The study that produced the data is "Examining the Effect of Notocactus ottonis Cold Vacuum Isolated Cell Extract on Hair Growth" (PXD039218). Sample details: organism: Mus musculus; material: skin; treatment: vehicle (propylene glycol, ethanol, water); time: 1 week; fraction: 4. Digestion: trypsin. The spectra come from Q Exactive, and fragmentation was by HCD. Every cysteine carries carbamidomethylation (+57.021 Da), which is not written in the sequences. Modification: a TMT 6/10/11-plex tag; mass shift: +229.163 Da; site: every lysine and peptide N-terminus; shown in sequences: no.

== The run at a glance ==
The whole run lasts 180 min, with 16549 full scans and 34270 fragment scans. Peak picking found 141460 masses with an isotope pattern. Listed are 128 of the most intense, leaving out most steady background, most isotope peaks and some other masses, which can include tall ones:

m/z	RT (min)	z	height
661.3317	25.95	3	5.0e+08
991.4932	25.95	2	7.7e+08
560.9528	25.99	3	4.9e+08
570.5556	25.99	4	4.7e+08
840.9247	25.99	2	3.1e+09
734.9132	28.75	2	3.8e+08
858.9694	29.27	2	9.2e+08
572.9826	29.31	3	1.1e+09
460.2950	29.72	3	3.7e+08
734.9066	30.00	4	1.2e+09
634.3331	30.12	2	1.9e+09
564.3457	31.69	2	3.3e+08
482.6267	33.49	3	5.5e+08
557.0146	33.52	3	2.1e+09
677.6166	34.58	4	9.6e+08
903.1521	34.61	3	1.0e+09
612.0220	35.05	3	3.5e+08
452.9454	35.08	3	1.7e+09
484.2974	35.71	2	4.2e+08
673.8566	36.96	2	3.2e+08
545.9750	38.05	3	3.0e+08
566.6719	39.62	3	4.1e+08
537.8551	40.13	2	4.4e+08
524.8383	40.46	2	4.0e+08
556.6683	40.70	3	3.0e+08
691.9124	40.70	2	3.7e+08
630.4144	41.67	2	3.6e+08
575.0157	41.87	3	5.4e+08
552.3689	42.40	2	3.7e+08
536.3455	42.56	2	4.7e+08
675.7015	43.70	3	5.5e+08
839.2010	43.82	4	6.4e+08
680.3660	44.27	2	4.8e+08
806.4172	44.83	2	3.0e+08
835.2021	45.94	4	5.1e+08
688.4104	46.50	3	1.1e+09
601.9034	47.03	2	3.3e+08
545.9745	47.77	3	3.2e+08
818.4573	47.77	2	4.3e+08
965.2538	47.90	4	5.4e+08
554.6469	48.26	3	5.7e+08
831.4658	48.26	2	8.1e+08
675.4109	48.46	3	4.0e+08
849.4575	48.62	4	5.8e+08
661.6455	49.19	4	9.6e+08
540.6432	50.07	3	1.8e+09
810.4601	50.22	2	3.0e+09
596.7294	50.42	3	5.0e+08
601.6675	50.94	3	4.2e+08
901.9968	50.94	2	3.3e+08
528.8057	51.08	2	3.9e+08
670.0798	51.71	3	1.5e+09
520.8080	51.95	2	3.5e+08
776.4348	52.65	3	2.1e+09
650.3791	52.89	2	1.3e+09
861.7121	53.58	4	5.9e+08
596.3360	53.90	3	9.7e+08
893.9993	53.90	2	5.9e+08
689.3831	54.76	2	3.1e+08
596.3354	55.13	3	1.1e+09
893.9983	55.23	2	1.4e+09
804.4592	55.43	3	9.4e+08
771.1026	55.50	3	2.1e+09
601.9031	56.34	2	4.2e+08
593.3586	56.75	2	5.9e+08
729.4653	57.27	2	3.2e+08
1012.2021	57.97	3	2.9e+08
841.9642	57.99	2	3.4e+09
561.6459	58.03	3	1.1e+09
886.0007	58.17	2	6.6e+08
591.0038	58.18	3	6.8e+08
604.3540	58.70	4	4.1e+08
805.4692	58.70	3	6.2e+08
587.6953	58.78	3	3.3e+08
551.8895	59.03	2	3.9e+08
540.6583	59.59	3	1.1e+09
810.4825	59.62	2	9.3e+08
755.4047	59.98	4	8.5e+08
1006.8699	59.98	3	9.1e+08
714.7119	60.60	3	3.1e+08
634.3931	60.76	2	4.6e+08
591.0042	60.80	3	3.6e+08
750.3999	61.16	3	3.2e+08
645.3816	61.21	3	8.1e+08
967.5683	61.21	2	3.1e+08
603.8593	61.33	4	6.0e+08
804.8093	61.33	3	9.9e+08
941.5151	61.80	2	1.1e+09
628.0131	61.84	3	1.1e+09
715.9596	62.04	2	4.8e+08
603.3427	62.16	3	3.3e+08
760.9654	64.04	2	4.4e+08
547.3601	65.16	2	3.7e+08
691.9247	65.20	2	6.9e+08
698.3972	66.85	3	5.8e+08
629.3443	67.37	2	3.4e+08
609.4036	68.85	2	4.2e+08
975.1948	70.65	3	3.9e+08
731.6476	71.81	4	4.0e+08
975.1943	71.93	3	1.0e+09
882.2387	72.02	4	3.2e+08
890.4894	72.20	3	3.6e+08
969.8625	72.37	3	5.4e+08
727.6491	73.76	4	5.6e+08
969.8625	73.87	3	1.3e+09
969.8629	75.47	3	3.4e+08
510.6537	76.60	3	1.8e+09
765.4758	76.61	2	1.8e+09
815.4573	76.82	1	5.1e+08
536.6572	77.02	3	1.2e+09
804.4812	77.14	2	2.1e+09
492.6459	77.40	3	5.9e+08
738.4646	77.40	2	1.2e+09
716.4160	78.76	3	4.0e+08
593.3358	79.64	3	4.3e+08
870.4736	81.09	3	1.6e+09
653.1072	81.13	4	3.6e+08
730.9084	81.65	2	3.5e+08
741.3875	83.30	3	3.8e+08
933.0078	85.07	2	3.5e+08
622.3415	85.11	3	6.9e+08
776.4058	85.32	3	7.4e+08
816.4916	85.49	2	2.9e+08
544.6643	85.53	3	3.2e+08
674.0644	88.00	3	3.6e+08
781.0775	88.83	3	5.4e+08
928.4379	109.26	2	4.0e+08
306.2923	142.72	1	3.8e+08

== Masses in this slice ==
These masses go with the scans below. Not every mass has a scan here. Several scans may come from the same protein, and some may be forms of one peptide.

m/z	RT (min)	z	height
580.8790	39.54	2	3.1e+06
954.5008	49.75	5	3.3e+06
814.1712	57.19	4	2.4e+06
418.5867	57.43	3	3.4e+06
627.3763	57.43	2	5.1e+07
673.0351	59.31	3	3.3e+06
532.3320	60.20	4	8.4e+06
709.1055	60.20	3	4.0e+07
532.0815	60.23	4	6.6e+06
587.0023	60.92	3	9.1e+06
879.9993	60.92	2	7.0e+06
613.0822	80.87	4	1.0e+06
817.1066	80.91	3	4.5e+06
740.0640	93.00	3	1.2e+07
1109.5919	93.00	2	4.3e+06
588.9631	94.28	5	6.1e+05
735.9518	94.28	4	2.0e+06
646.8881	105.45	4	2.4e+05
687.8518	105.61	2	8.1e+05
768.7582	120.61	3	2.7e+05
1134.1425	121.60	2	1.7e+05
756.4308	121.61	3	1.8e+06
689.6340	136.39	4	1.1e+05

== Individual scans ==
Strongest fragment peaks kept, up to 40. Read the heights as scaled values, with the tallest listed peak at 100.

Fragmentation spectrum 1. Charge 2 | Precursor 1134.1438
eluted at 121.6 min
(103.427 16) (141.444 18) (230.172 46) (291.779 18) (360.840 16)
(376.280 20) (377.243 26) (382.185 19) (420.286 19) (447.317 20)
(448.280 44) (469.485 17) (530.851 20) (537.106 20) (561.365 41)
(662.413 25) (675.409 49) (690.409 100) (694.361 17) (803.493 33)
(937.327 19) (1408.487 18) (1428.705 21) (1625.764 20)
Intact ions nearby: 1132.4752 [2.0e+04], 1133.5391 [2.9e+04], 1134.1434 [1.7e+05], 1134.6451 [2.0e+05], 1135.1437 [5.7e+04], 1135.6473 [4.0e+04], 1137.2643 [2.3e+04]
Assignment: FALEIPVEFSMVPMAK (prob. 99%)
From: Murinoglobulin-1 (Mug1, P28665, Mus musculus)
Ion assignments:
(103.427 16) [unknown] (141.444 18) [unknown] (230.172 46) [tag ion] (291.779 18) [unknown] (360.840 16) [unknown]
(376.280 20) [y1] (377.243 26) [b1] (382.185 19) [unknown] (420.286 19) [a2] (447.317 20) [y2]
(448.280 44) [b2] (469.485 17) [unknown] (530.851 20) [unknown] (537.106 20) [unknown] (561.365 41) [b3]
(662.413 25) [a4] (675.409 49) [y4] (690.409 100) [b4] (694.361 17) [unknown] (803.493 33) [b5]
(937.327 19) [unknown] (1408.487 18) [unknown] (1428.705 21) [unknown] (1625.764 20) [unknown]

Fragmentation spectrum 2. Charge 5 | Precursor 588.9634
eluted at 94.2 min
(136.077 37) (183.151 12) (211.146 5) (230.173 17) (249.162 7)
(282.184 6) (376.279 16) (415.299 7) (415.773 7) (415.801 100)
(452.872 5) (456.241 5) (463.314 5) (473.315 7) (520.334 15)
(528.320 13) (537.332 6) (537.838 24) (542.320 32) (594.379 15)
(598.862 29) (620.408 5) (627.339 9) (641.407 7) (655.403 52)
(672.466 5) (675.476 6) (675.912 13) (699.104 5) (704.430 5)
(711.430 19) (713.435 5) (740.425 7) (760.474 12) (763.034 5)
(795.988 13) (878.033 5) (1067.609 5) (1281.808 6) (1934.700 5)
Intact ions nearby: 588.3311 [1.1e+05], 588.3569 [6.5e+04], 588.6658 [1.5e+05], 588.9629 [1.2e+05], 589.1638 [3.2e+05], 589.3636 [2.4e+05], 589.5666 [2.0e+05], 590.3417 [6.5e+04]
Assignment: MLRPLNELLPLAYIEDPKK (prob. 99%)
From: Murinoglobulin-1 (Mug1, P28665, Mus musculus)
Ion assignments:
(136.077 37) [imm. Y] (183.151 12) [internal PL-28] (211.146 5) [internal PL] (230.173 17) [tag ion] (249.162 7) [unknown]
(282.184 6) [internal PLA] (376.279 16) [y1] (415.299 7) [unknown] (415.773 7) [unknown] (415.801 100) [y3(2+)]
(452.872 5) [unknown] (456.241 5) [unknown] (463.314 5) [unknown] (473.315 7) [y4(2+)] (520.334 15) [unknown]
(528.320 13) [unknown] (537.332 6) [unknown] (537.838 24) [y5(2+)] (542.320 32) [b7(2+)] (594.379 15) [y6(2+)]
(598.862 29) [b8(2+)] (620.408 5) [unknown] (627.339 9) [unknown] (641.407 7) [unknown] (655.403 52) [b9(2+)]
(672.466 5) [unknown] (675.476 6) [unknown] (675.912 13) [y7(2+)] (699.104 5) [unknown] (704.430 5) [unknown]
(711.430 19) [y8(2+)] (713.435 5) [unknown] (740.425 7) [unknown] (760.474 12) [b11(2+)] (763.034 5) [unknown]
(795.988 13) [b12(2+)] (878.033 5) [unknown] (1067.609 5) [unknown] (1281.808 6) [unknown] (1934.700 5) [unknown]

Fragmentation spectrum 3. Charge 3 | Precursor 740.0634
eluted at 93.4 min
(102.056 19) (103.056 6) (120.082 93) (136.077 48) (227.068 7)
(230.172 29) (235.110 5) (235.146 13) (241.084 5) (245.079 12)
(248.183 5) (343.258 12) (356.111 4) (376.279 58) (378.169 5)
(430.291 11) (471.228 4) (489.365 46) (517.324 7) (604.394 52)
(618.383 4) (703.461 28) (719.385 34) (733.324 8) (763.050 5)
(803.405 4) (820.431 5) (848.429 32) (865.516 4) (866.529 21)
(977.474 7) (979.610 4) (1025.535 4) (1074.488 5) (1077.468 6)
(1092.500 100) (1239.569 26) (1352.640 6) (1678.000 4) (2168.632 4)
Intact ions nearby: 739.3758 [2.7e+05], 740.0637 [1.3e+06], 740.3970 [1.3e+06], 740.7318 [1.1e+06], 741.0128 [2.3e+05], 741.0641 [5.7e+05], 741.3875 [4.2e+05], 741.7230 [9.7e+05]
Assignment: LSSSDEEDFLYVDIK (prob. 99%)
From: Murinoglobulin-1 (Mug1, P28665, Mus musculus)
Ion assignments:
(102.056 19) [imm. E] (103.056 6) [unknown] (120.082 93) [imm. F] (136.077 48) [imm. Y] (227.068 7) [internal DE-18]
(230.172 29) [tag ion] (235.110 5) [unknown] (235.146 13) [unknown] (241.084 5) [unknown] (245.079 12) [internal DE]
(248.183 5) [unknown] (343.258 12) [b1] (356.111 4) [unknown] (376.279 58) [y1] (378.169 5) [internal YVD]
(430.291 11) [b2] (471.228 4) [unknown] (489.365 46) [y2] (517.324 7) [b3] (604.394 52) [y3]
(618.383 4) [unknown] (703.461 28) [y4] (719.385 34) [b5] (733.324 8) [unknown] (763.050 5) [unknown]
(803.405 4) [unknown] (820.431 5) [a6] (848.429 32) [b6] (865.516 4) [unknown] (866.529 21) [y5]
(977.474 7) [b7] (979.610 4) [y6] (1025.535 4) [unknown] (1074.488 5) [b8-18] (1077.468 6) [unknown]
(1092.500 100) [b8] (1239.569 26) [b9] (1352.640 6) [unknown] (1678.000 4) [unknown] (2168.632 4) [unknown]

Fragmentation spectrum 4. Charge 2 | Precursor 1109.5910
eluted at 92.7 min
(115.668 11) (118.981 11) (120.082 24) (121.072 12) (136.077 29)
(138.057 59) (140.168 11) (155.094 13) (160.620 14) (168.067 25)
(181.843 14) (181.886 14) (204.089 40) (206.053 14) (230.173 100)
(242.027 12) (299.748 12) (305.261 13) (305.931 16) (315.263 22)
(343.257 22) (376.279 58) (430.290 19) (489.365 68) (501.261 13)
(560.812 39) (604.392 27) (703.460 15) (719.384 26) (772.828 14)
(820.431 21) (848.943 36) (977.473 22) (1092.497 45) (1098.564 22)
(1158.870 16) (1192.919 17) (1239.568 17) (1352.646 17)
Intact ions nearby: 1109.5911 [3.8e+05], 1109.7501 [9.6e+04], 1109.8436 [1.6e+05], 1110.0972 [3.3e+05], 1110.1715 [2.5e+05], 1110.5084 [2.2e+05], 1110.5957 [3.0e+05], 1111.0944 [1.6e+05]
The same neutral mass as scan 3, at another charge. The peaks in common include that scan's b5, b7, b8, b9, y1, y2, y3 and y4.
Assignment: LSSSDEEDFLYVDIK (prob. 99%)
From: Murinoglobulin-1 (Mug1, P28665, Mus musculus)
Ion assignments:
(115.668 11) [unknown] (118.981 11) [unknown] (120.082 24) [imm. F] (121.072 12) [unknown] (136.077 29) [imm. Y]
(138.057 59) [unknown] (140.168 11) [unknown] (155.094 13) [unknown] (160.620 14) [unknown] (168.067 25) [unknown]
(181.843 14) [unknown] (181.886 14) [unknown] (204.089 40) [unknown] (206.053 14) [unknown] (230.173 100) [tag ion]
(242.027 12) [unknown] (299.748 12) [unknown] (305.261 13) [unknown] (305.931 16) [unknown] (315.263 22) [a1]
(343.257 22) [b1] (376.279 58) [y1] (430.290 19) [b2] (489.365 68) [y2] (501.261 13) [unknown]
(560.812 39) [unknown] (604.392 27) [y3] (703.460 15) [y4] (719.384 26) [b5] (772.828 14) [unknown]
(820.431 21) [unknown] (848.943 36) [unknown] (977.473 22) [b7] (1092.497 45) [b8] (1098.564 22) [unknown]
(1158.870 16) [unknown] (1192.919 17) [unknown] (1239.568 17) [b9] (1352.646 17) [b10]

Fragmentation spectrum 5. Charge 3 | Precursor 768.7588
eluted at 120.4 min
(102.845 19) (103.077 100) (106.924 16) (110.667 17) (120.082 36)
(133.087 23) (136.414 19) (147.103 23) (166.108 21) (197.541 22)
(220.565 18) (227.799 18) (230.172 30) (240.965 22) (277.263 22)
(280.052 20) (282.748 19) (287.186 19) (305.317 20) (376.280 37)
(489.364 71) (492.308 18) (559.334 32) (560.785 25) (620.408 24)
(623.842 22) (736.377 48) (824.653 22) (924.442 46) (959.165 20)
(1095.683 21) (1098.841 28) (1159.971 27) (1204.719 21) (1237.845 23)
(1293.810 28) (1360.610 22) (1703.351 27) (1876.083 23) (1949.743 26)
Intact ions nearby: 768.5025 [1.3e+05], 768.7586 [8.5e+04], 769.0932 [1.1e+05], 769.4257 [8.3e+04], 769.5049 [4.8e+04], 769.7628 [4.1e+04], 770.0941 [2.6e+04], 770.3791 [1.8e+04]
Assignment: YVEDMGLTAFTNLMIK (prob. 90%)
From: Murinoglobulin-1 (Mug1, P28665, Mus musculus)
Ion assignments:
(102.845 19) [unknown] (103.077 100) [unknown] (106.924 16) [unknown] (110.667 17) [unknown] (120.082 36) [imm. F]
(133.087 23) [unknown] (136.414 19) [unknown] (147.103 23) [unknown] (166.108 21) [unknown] (197.541 22) [unknown]
(220.565 18) [unknown] (227.799 18) [unknown] (230.172 30) [tag ion] (240.965 22) [unknown] (277.263 22) [unknown]
(280.052 20) [unknown] (282.748 19) [unknown] (287.186 19) [unknown] (305.317 20) [unknown] (376.280 37) [y1]
(489.364 71) [y2] (492.308 18) [b2] (559.334 32) [unknown] (560.785 25) [unknown] (620.408 24) [y3]
(623.842 22) [unknown] (736.377 48) [b4] (824.653 22) [unknown] (924.442 46) [b6] (959.165 20) [unknown]
(1095.683 21) [unknown] (1098.841 28) [unknown] (1159.971 27) [unknown] (1204.719 21) [unknown] (1237.845 23) [unknown]
(1293.810 28) [unknown] (1360.610 22) [unknown] (1703.351 27) [unknown] (1876.083 23) [unknown] (1949.743 26) [unknown]

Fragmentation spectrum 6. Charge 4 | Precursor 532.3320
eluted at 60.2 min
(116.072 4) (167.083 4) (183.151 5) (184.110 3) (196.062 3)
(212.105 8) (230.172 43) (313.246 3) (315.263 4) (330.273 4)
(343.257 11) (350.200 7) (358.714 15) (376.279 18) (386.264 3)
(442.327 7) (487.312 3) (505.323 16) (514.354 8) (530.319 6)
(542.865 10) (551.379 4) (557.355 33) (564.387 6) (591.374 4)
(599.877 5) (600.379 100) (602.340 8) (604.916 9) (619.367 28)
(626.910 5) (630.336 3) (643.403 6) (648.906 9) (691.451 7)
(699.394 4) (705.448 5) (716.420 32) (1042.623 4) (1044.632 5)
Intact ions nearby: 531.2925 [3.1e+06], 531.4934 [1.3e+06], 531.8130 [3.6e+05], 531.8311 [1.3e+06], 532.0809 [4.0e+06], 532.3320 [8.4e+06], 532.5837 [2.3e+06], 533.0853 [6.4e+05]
Assignment: LVDIKGDPIPNEK picked at isotope +1 (prob. 99%)
From: Murinoglobulin-1 (Mug1, P28665, Mus musculus)
Ion assignments:
(116.072 4) [unknown] (167.083 4) [unknown] (183.151 5) [unknown] (184.110 3) [internal PN-28] (196.062 3) [unknown]
(212.105 8) [internal PN] (230.172 43) [tag ion] (313.246 3) [unknown] (315.263 4) [a1] (330.273 4) [unknown]
(343.257 11) [b1] (350.200 7) [y4-17(2+)] (358.714 15) [y4(2+)] (376.279 18) [y1] (386.264 3) [unknown]
(442.327 7) [b2] (487.312 3) [y2-18] (505.323 16) [y2] (514.354 8) [b5(2+)] (530.319 6) [internal KGD]
(542.865 10) [b6(2+)] (551.379 4) [unknown] (557.355 33) [b3] (564.387 6) [unknown] (591.374 4) [b7-18(2+)]
(599.877 5) [unknown] (600.379 100) [b7(2+)] (602.340 8) [y3-17] (604.916 9) [unknown] (619.367 28) [y3]
(626.910 5) [unknown] (630.336 3) [unknown] (643.403 6) [internal DIKG] (648.906 9) [b8(2+)] (691.451 7) [unknown]
(699.394 4) [y4-17] (705.448 5) [b9(2+)] (716.420 32) [y4] (1042.623 4) [unknown] (1044.632 5) [unknown]

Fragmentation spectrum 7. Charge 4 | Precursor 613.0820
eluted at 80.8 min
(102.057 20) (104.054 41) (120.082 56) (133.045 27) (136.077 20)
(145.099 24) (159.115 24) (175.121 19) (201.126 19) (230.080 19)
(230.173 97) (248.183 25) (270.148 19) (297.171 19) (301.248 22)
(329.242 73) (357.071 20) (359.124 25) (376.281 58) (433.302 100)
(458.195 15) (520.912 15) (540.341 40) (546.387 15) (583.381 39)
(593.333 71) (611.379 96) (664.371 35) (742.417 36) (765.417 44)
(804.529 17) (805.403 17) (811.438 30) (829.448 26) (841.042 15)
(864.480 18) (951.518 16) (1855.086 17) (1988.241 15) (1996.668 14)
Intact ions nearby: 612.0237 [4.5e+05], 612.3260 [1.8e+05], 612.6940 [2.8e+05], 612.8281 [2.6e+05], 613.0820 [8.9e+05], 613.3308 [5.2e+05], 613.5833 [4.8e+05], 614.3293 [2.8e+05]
Assignment: VPNAMSVNDEVLSVTACGK (prob. 99%)
From: Murinoglobulin-1 (Mug1, P28665, Mus musculus)
Ion assignments:
(102.057 20) [imm. E] (104.054 41) [imm. M] (120.082 56) [unknown] (133.045 27) [imm. C(cam)] (136.077 20) [unknown]
(145.099 24) [unknown] (159.115 24) [unknown] (175.121 19) [unknown] (201.126 19) [internal LS] (230.080 19) [internal ND]
(230.173 97) [tag ion] (248.183 25) [unknown] (270.148 19) [unknown] (297.171 19) [y3(2+)] (301.248 22) [a1]
(329.242 73) [b1] (357.071 20) [unknown] (359.124 25) [internal NDE] (376.281 58) [y1] (433.302 100) [y2]
(458.195 15) [internal VNDE] (520.912 15) [unknown] (540.341 40) [b3] (546.387 15) [unknown] (583.381 39) [a4]
(593.333 71) [y3] (611.379 96) [b4] (664.371 35) [y4] (742.417 36) [b5] (765.417 44) [y5]
(804.529 17) [unknown] (805.403 17) [unknown] (811.438 30) [b6-18] (829.448 26) [b6] (841.042 15) [unknown]
(864.480 18) [y6] (951.518 16) [y7] (1855.086 17) [unknown] (1988.241 15) [unknown] (1996.668 14) [unknown]

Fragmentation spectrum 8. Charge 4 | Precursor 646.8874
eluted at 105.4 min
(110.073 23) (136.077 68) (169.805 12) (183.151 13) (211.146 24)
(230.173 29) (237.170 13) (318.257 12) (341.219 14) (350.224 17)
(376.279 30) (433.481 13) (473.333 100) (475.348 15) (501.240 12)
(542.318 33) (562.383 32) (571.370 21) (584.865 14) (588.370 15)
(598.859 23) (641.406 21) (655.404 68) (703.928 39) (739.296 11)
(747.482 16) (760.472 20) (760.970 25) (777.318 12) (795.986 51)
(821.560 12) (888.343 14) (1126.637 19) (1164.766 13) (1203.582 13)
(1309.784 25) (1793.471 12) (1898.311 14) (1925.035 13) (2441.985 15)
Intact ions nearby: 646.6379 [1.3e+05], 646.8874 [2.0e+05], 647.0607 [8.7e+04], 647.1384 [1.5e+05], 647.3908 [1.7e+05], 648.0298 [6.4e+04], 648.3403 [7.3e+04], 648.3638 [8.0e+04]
Assignment: MLRPLNELLPLAYIEDPK picked at isotope +1 (prob. 90%)
From: Murinoglobulin-1 (Mug1, P28665, Mus musculus)
Ion assignments:
(110.073 23) [unknown] (136.077 68) [imm. Y] (169.805 12) [unknown] (183.151 13) [internal PL-28] (211.146 24) [internal PL]
(230.173 29) [tag ion] (237.170 13) [y2(2+)] (318.257 12) [unknown] (341.219 14) [unknown] (350.224 17) [unknown]
(376.279 30) [y1] (433.481 13) [unknown] (473.333 100) [y2] (475.348 15) [unknown] (501.240 12) [unknown]
(542.318 33) [b7(2+)] (562.383 32) [unknown] (571.370 21) [unknown] (584.865 14) [unknown] (588.370 15) [unknown]
(598.859 23) [b8(2+)] (641.406 21) [unknown] (655.404 68) [b9(2+)] (703.928 39) [b10(2+)] (739.296 11) [unknown]
(747.482 16) [unknown] (760.472 20) [b11(2+)] (760.970 25) [b11(2+)+i] (777.318 12) [unknown] (795.986 51) [b12(2+)]
(821.560 12) [unknown] (888.343 14) [unknown] (1126.637 19) [unknown] (1164.766 13) [unknown] (1203.582 13) [unknown]
(1309.784 25) [unknown] (1793.471 12) [unknown] (1898.311 14) [unknown] (1925.035 13) [unknown] (2441.985 15) [unknown]

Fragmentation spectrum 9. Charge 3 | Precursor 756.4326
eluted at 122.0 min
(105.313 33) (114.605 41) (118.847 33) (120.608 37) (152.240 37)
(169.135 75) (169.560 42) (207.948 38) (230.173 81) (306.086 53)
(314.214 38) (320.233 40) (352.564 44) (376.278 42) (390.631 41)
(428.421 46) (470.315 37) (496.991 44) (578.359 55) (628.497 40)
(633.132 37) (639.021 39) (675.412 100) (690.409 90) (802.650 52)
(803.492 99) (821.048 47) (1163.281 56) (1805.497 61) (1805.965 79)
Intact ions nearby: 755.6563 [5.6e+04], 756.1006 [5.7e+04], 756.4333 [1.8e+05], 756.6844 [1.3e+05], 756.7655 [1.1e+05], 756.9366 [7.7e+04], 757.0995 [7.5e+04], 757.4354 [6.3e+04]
The same neutral mass as scan 1, in a different charge state and at about the same time. Shared peaks include that scan's b4, b5, y1 and y4.
Assignment: FALEIPVEFSMVPMAK (prob. 90%)
From: Murinoglobulin-1 (Mug1, P28665, Mus musculus)
Ion assignments:
(105.313 33) [unknown] (114.605 41) [unknown] (118.847 33) [unknown] (120.608 37) [unknown] (152.240 37) [unknown]
(169.135 75) [unknown] (169.560 42) [unknown] (207.948 38) [unknown] (230.173 81) [tag ion] (306.086 53) [unknown]
(314.214 38) [unknown] (320.233 40) [unknown] (352.564 44) [unknown] (376.278 42) [y1] (390.631 41) [unknown]
(428.421 46) [unknown] (470.315 37) [unknown] (496.991 44) [unknown] (578.359 55) [y3] (628.497 40) [unknown]
(633.132 37) [unknown] (639.021 39) [unknown] (675.412 100) [y4] (690.409 90) [b4] (802.650 52) [unknown]
(803.492 99) [b5] (821.048 47) [unknown] (1163.281 56) [unknown] (1805.497 61) [unknown] (1805.965 79) [unknown]

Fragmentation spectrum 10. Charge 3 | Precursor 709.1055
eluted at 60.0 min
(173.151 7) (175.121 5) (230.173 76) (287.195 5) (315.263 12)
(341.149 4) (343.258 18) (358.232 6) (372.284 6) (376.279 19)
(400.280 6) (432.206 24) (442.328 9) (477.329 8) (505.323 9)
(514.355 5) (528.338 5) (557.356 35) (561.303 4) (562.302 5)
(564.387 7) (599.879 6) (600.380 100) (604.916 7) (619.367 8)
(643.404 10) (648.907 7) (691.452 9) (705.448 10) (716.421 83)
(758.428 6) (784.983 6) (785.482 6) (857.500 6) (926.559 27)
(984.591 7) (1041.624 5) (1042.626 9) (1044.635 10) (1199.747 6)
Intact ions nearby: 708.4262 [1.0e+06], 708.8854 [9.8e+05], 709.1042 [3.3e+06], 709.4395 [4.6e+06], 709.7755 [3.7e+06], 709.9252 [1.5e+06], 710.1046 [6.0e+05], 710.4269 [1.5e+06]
Assignment: LVDIKGDPIPNEK (prob. 99%)
From: Murinoglobulin-1 (Mug1, P28665, Mus musculus)
Ion assignments:
(173.151 7) [unknown] (175.121 5) [unknown] (230.173 76) [tag ion] (287.195 5) [unknown] (315.263 12) [a1]
(341.149 4) [internal PNE] (343.258 18) [b1] (358.232 6) [unknown] (372.284 6) [unknown] (376.279 19) [y1]
(400.280 6) [unknown] (432.206 24) [unknown] (442.328 9) [b2] (477.329 8) [unknown] (505.323 9) [y2]
(514.355 5) [b5(2+)] (528.338 5) [unknown] (557.356 35) [b3] (561.303 4) [unknown] (562.302 5) [unknown]
(564.387 7) [unknown] (599.879 6) [unknown] (600.380 100) [b7(2+)] (604.916 7) [unknown] (619.367 8) [y3]
(643.404 10) [internal DIKG] (648.907 7) [b8(2+)] (691.452 9) [unknown] (705.448 10) [b9(2+)] (716.421 83) [y4]
(758.428 6) [unknown] (784.983 6) [y10(2+)] (785.482 6) [y10(2+)+i] (857.500 6) [unknown] (926.559 27) [y6]
(984.591 7) [unknown] (1041.624 5) [unknown] (1042.626 9) [unknown] (1044.635 10) [unknown] (1199.747 6) [b7]

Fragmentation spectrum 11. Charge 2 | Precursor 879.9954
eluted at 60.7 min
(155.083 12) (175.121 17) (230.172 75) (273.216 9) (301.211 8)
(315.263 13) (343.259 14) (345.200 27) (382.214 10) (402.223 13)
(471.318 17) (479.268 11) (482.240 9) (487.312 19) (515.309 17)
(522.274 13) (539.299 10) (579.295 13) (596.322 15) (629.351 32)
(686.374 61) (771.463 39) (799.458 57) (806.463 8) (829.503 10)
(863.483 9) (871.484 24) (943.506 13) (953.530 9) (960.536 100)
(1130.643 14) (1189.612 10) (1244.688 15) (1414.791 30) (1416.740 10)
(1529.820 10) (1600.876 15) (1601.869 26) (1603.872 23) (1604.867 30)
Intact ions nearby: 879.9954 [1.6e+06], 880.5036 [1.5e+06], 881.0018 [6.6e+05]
Assignment: LQVTASPQSLCGLR (prob. 90%)
From: Murinoglobulin-1 (Mug1, P28665, Mus musculus) (or a close relative)
Ion assignments:
(155.083 12) [unknown] (175.121 17) [y1] (230.172 75) [tag ion] (273.216 9) [unknown] (301.211 8) [unknown]
(315.263 13) [a1] (343.259 14) [b1] (345.200 27) [unknown] (382.214 10) [unknown] (402.223 13) [unknown]
(471.318 17) [b2] (479.268 11) [unknown] (482.240 9) [unknown] (487.312 19) [unknown] (515.309 17) [unknown]
(522.274 13) [unknown] (539.299 10) [unknown] (579.295 13) [unknown] (596.322 15) [unknown] (629.351 32) [unknown]
(686.374 61) [unknown] (771.463 39) [unknown] (799.458 57) [unknown] (806.463 8) [unknown] (829.503 10) [b6]
(863.483 9) [unknown] (871.484 24) [p-17(2+)] (943.506 13) [unknown] (953.530 9) [unknown] (960.536 100) [unknown]
(1130.643 14) [unknown] (1189.612 10) [y11] (1244.688 15) [unknown] (1414.791 30) [unknown] (1416.740 10) [y13]
(1529.820 10) [unknown] (1600.876 15) [unknown] (1601.869 26) [unknown] (1603.872 23) [unknown] (1604.867 30) [unknown]

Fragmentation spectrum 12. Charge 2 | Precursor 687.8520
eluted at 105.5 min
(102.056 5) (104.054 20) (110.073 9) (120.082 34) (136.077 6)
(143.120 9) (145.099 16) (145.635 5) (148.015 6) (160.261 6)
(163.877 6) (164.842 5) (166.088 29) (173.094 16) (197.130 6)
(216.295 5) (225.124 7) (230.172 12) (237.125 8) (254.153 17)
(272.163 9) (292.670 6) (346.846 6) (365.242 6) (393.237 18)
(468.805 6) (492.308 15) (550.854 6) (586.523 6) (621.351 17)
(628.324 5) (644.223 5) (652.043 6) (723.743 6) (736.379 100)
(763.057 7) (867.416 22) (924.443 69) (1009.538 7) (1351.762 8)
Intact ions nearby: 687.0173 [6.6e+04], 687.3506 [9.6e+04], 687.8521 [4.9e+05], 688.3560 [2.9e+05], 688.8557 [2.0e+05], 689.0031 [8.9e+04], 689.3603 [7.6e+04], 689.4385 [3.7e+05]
Against scan 5, this peptide measures about 929.57 Da lighter. Recurring here: scan 5's b2, b4 and b6.
Assignment: YVEDMGLTAF (prob. 99%)
From: Murinoglobulin-1 (Mug1, P28665, Mus musculus)
Ion assignments:
(102.056 5) [imm. E] (104.054 20) [imm. M] (110.073 9) [unknown] (120.082 34) [imm. F] (136.077 6) [imm. Y]
(143.120 9) [unknown] (145.099 16) [internal TA-28] (145.635 5) [unknown] (148.015 6) [unknown] (160.261 6) [unknown]
(163.877 6) [unknown] (164.842 5) [unknown] (166.088 29) [y1] (173.094 16) [internal TA] (197.130 6) [unknown]
(216.295 5) [unknown] (225.124 7) [unknown] (230.172 12) [tag ion] (237.125 8) [y2] (254.153 17) [internal GLT-18]
(272.163 9) [internal GLT] (292.670 6) [unknown] (346.846 6) [unknown] (365.242 6) [a1] (393.237 18) [b1]
(468.805 6) [unknown] (492.308 15) [b2] (550.854 6) [unknown] (586.523 6) [unknown] (621.351 17) [b3]
(628.324 5) [unknown] (644.223 5) [unknown] (652.043 6) [unknown] (723.743 6) [unknown] (736.379 100) [b4]
(763.057 7) [unknown] (867.416 22) [b5] (924.443 69) [b6] (1009.538 7) [unknown] (1351.762 8) [unknown]

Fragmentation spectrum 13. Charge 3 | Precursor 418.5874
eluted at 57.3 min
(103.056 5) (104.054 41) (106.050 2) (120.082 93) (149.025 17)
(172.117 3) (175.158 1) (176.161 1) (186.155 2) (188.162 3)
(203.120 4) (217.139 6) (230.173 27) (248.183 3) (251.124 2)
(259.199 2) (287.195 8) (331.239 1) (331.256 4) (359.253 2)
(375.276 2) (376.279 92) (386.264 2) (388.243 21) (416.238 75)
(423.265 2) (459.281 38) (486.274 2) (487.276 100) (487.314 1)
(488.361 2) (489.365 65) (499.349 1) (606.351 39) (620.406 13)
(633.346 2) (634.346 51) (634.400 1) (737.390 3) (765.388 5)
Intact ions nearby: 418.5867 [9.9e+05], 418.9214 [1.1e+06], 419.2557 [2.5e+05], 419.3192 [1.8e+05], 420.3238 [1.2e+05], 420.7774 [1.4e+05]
Assignment: GEAFMLK (prob. 99%)
From: Murinoglobulin-1 (Mug1, P28665, Mus musculus) (or a close relative)
Ion assignments:
(103.056 5) [unknown] (104.054 41) [imm. M] (106.050 2) [unknown] (120.082 93) [imm. F] (149.025 17) [unknown]
(172.117 3) [unknown] (175.158 1) [unknown] (176.161 1) [unknown] (186.155 2) [unknown] (188.162 3) [unknown]
(203.120 4) [unknown] (217.139 6) [unknown] (230.173 27) [tag ion] (248.183 3) [unknown] (251.124 2) [unknown]
(259.199 2) [a1] (287.195 8) [b1] (331.239 1) [unknown] (331.256 4) [unknown] (359.253 2) [y1-17]
(375.276 2) [unknown] (376.279 92) [y1] (386.264 2) [unknown] (388.243 21) [a2] (416.238 75) [b2]
(423.265 2) [unknown] (459.281 38) [a3] (486.274 2) [unknown] (487.276 100) [b3] (487.314 1) [unknown]
(488.361 2) [unknown] (489.365 65) [y2] (499.349 1) [unknown] (606.351 39) [a4] (620.406 13) [y3]
(633.346 2) [unknown] (634.346 51) [b4] (634.400 1) [unknown] (737.390 3) [a5] (765.388 5) [b5]

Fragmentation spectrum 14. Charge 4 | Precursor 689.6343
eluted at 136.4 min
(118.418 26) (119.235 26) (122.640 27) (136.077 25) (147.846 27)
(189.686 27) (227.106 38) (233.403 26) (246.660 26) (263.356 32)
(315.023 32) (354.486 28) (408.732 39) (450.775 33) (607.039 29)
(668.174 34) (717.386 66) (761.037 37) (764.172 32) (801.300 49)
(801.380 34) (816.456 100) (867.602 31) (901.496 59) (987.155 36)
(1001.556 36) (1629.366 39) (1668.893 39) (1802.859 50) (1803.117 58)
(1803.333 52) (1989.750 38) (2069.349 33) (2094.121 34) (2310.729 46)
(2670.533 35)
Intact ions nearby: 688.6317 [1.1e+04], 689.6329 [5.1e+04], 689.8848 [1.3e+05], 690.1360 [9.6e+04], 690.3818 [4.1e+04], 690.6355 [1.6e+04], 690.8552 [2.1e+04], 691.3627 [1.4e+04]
Assignment: MGVEAVIALLEATPETPACVVSLR (prob. 60%)
From: ATP-dependent 6-phosphofructokinase, platelet type (Pfkp, Q9WUA3, Mus musculus), if the peptide is right
Ion assignments:
(118.418 26) [unknown] (119.235 26) [unknown] (122.640 27) [unknown] (136.077 25) [unknown] (147.846 27) [unknown]
(189.686 27) [unknown] (227.106 38) [unknown] (233.403 26) [unknown] (246.660 26) [unknown] (263.356 32) [unknown]
(315.023 32) [unknown] (354.486 28) [unknown] (408.732 39) [unknown] (450.775 33) [unknown] (607.039 29) [unknown]
(668.174 34) [unknown] (717.386 66) [b5] (761.037 37) [unknown] (764.172 32) [unknown] (801.300 49) [unknown]
(801.380 34) [unknown] (816.456 100) [b6] (867.602 31) [unknown] (901.496 59) [y8] (987.155 36) [unknown]
(1001.556 36) [unknown] (1629.366 39) [unknown] (1668.893 39) [unknown] (1802.859 50) [unknown] (1803.117 58) [unknown]
(1803.333 52) [unknown] (1989.750 38) [unknown] (2069.349 33) [unknown] (2094.121 34) [unknown] (2310.729 46) [unknown]
(2670.533 35) [unknown]

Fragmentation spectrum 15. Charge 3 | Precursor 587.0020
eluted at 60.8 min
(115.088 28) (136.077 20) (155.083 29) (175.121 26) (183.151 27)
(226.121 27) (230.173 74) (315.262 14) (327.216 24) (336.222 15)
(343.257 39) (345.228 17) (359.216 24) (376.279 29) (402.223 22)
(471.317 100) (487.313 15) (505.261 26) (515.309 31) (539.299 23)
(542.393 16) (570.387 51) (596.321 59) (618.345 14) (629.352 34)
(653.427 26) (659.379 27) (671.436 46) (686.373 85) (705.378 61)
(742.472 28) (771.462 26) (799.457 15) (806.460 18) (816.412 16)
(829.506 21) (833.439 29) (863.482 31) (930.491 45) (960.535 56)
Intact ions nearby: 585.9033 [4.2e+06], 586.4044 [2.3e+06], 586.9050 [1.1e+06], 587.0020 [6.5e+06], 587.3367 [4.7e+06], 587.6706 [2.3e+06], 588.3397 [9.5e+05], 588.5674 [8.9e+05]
Same neutral mass as scan 11, in a different charge state and at about the same time. The peaks in common include scan 11's b1, b2, b6 and y1.
Assignment: LQVTASPQSLCGLR (prob. 99%)
From: Murinoglobulin-1 (Mug1, P28665, Mus musculus) (or a close relative)
Ion assignments:
(115.088 28) [unknown] (136.077 20) [unknown] (155.083 29) [unknown] (175.121 26) [y1] (183.151 27) [unknown]
(226.121 27) [internal PQ] (230.173 74) [tag ion] (315.262 14) [a1] (327.216 24) [y3-18] (336.222 15) [unknown]
(343.257 39) [b1] (345.228 17) [y3] (359.216 24) [unknown] (376.279 29) [unknown] (402.223 22) [unknown]
(471.317 100) [b2] (487.313 15) [unknown] (505.261 26) [y4] (515.309 31) [unknown] (539.299 23) [unknown]
(542.393 16) [a3] (570.387 51) [b3] (596.321 59) [unknown] (618.345 14) [y5] (629.352 34) [unknown]
(653.427 26) [b4-18] (659.379 27) [unknown] (671.436 46) [b4] (686.373 85) [unknown] (705.378 61) [y6]
(742.472 28) [b5] (771.462 26) [unknown] (799.457 15) [unknown] (806.460 18) [unknown] (816.412 16) [y7-17]
(829.506 21) [b6] (833.439 29) [y7] (863.482 31) [unknown] (930.491 45) [y8] (960.535 56) [unknown]

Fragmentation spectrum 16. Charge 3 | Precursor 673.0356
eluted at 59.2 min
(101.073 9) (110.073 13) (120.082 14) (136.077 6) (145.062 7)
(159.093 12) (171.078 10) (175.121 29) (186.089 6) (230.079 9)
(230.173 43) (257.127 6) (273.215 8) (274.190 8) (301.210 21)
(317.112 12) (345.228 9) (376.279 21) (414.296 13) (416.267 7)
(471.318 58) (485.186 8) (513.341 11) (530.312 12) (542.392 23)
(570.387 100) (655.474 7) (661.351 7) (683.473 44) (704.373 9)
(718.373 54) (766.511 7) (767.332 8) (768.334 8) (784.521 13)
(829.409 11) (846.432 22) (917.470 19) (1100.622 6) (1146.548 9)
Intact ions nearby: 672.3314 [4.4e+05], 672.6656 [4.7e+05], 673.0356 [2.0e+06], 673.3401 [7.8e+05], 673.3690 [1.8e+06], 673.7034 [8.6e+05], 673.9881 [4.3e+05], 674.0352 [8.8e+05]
Assignment: AIGVLTSGGDAQGMNAAVR (prob. 99%)
From: ATP-dependent 6-phosphofructokinase, platelet type (Pfkp, Q9WUA3, Mus musculus) (or a close relative)
Ion assignments:
(101.073 9) [imm. Q] (110.073 13) [unknown] (120.082 14) [unknown] (136.077 6) [unknown] (145.062 7) [internal SG]
(159.093 12) [unknown] (171.078 10) [unknown] (175.121 29) [y1] (186.089 6) [internal QG] (230.079 9) [internal GGD]
(230.173 43) [tag ion] (257.127 6) [internal AQG] (273.215 8) [a1] (274.190 8) [y2] (301.210 21) [b1]
(317.112 12) [internal SGGD] (345.228 9) [y3] (376.279 21) [unknown] (414.296 13) [b2] (416.267 7) [y4]
(471.318 58) [b3] (485.186 8) [unknown] (513.341 11) [unknown] (530.312 12) [y5] (542.392 23) [a4]
(570.387 100) [b4] (655.474 7) [a5] (661.351 7) [y6] (683.473 44) [b5] (704.373 9) [unknown]
(718.373 54) [y7] (766.511 7) [b6-18] (767.332 8) [unknown] (768.334 8) [unknown] (784.521 13) [b6]
(829.409 11) [y8-17] (846.432 22) [y8] (917.470 19) [y9] (1100.622 6) [b10] (1146.548 9) [y12]

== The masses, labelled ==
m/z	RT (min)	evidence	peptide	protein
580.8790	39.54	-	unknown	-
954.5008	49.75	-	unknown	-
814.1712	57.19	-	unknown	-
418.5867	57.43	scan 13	GEAFMLK	Mug1 (or a close relative)
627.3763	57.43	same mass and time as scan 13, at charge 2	GEAFMLK	Mug1 (or a close relative)
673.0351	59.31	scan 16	AIGVLTSGGDAQGMNAAVR	Pfkp (or a close relative)
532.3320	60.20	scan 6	LVDIKGDPIPNEK picked at isotope +1	Mug1
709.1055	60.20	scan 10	LVDIKGDPIPNEK	Mug1
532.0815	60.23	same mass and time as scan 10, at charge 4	LVDIKGDPIPNEK	Mug1
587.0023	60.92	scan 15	LQVTASPQSLCGLR	Mug1 (or a close relative)
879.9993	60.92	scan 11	LQVTASPQSLCGLR	Mug1 (or a close relative)
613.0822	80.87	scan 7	VPNAMSVNDEVLSVTACGK	Mug1
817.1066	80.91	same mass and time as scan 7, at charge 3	VPNAMSVNDEVLSVTACGK	Mug1
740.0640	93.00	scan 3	LSSSDEEDFLYVDIK	Mug1
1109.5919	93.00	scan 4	LSSSDEEDFLYVDIK	Mug1
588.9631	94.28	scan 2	MLRPLNELLPLAYIEDPKK	Mug1
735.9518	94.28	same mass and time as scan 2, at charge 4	MLRPLNELLPLAYIEDPKK	Mug1
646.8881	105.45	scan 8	MLRPLNELLPLAYIEDPK picked at isotope +1	Mug1
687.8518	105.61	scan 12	YVEDMGLTAF	Mug1
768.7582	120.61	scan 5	YVEDMGLTAFTNLMIK	Mug1
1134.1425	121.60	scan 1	FALEIPVEFSMVPMAK	Mug1
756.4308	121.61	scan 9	FALEIPVEFSMVPMAK	Mug1
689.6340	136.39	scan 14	MGVEAVIALLEATPETPACVVSLR (uncertain)	Pfkp, if the peptide is right

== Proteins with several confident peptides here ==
- Scans 1, 2, 3, 4, 5, 6, 7, 8, 9, 10, 11, 12, 13 and 15: 10 peptides of Murinoglobulin-1 (Mug1, P28665, Mus musculus). These scans cover residues 94-108, 154-172, 235-253, 361-373, 516-531, 577-590, 660-675 and 807-813 of its 1476 residues. 2 of the peptides could also come from a close relative.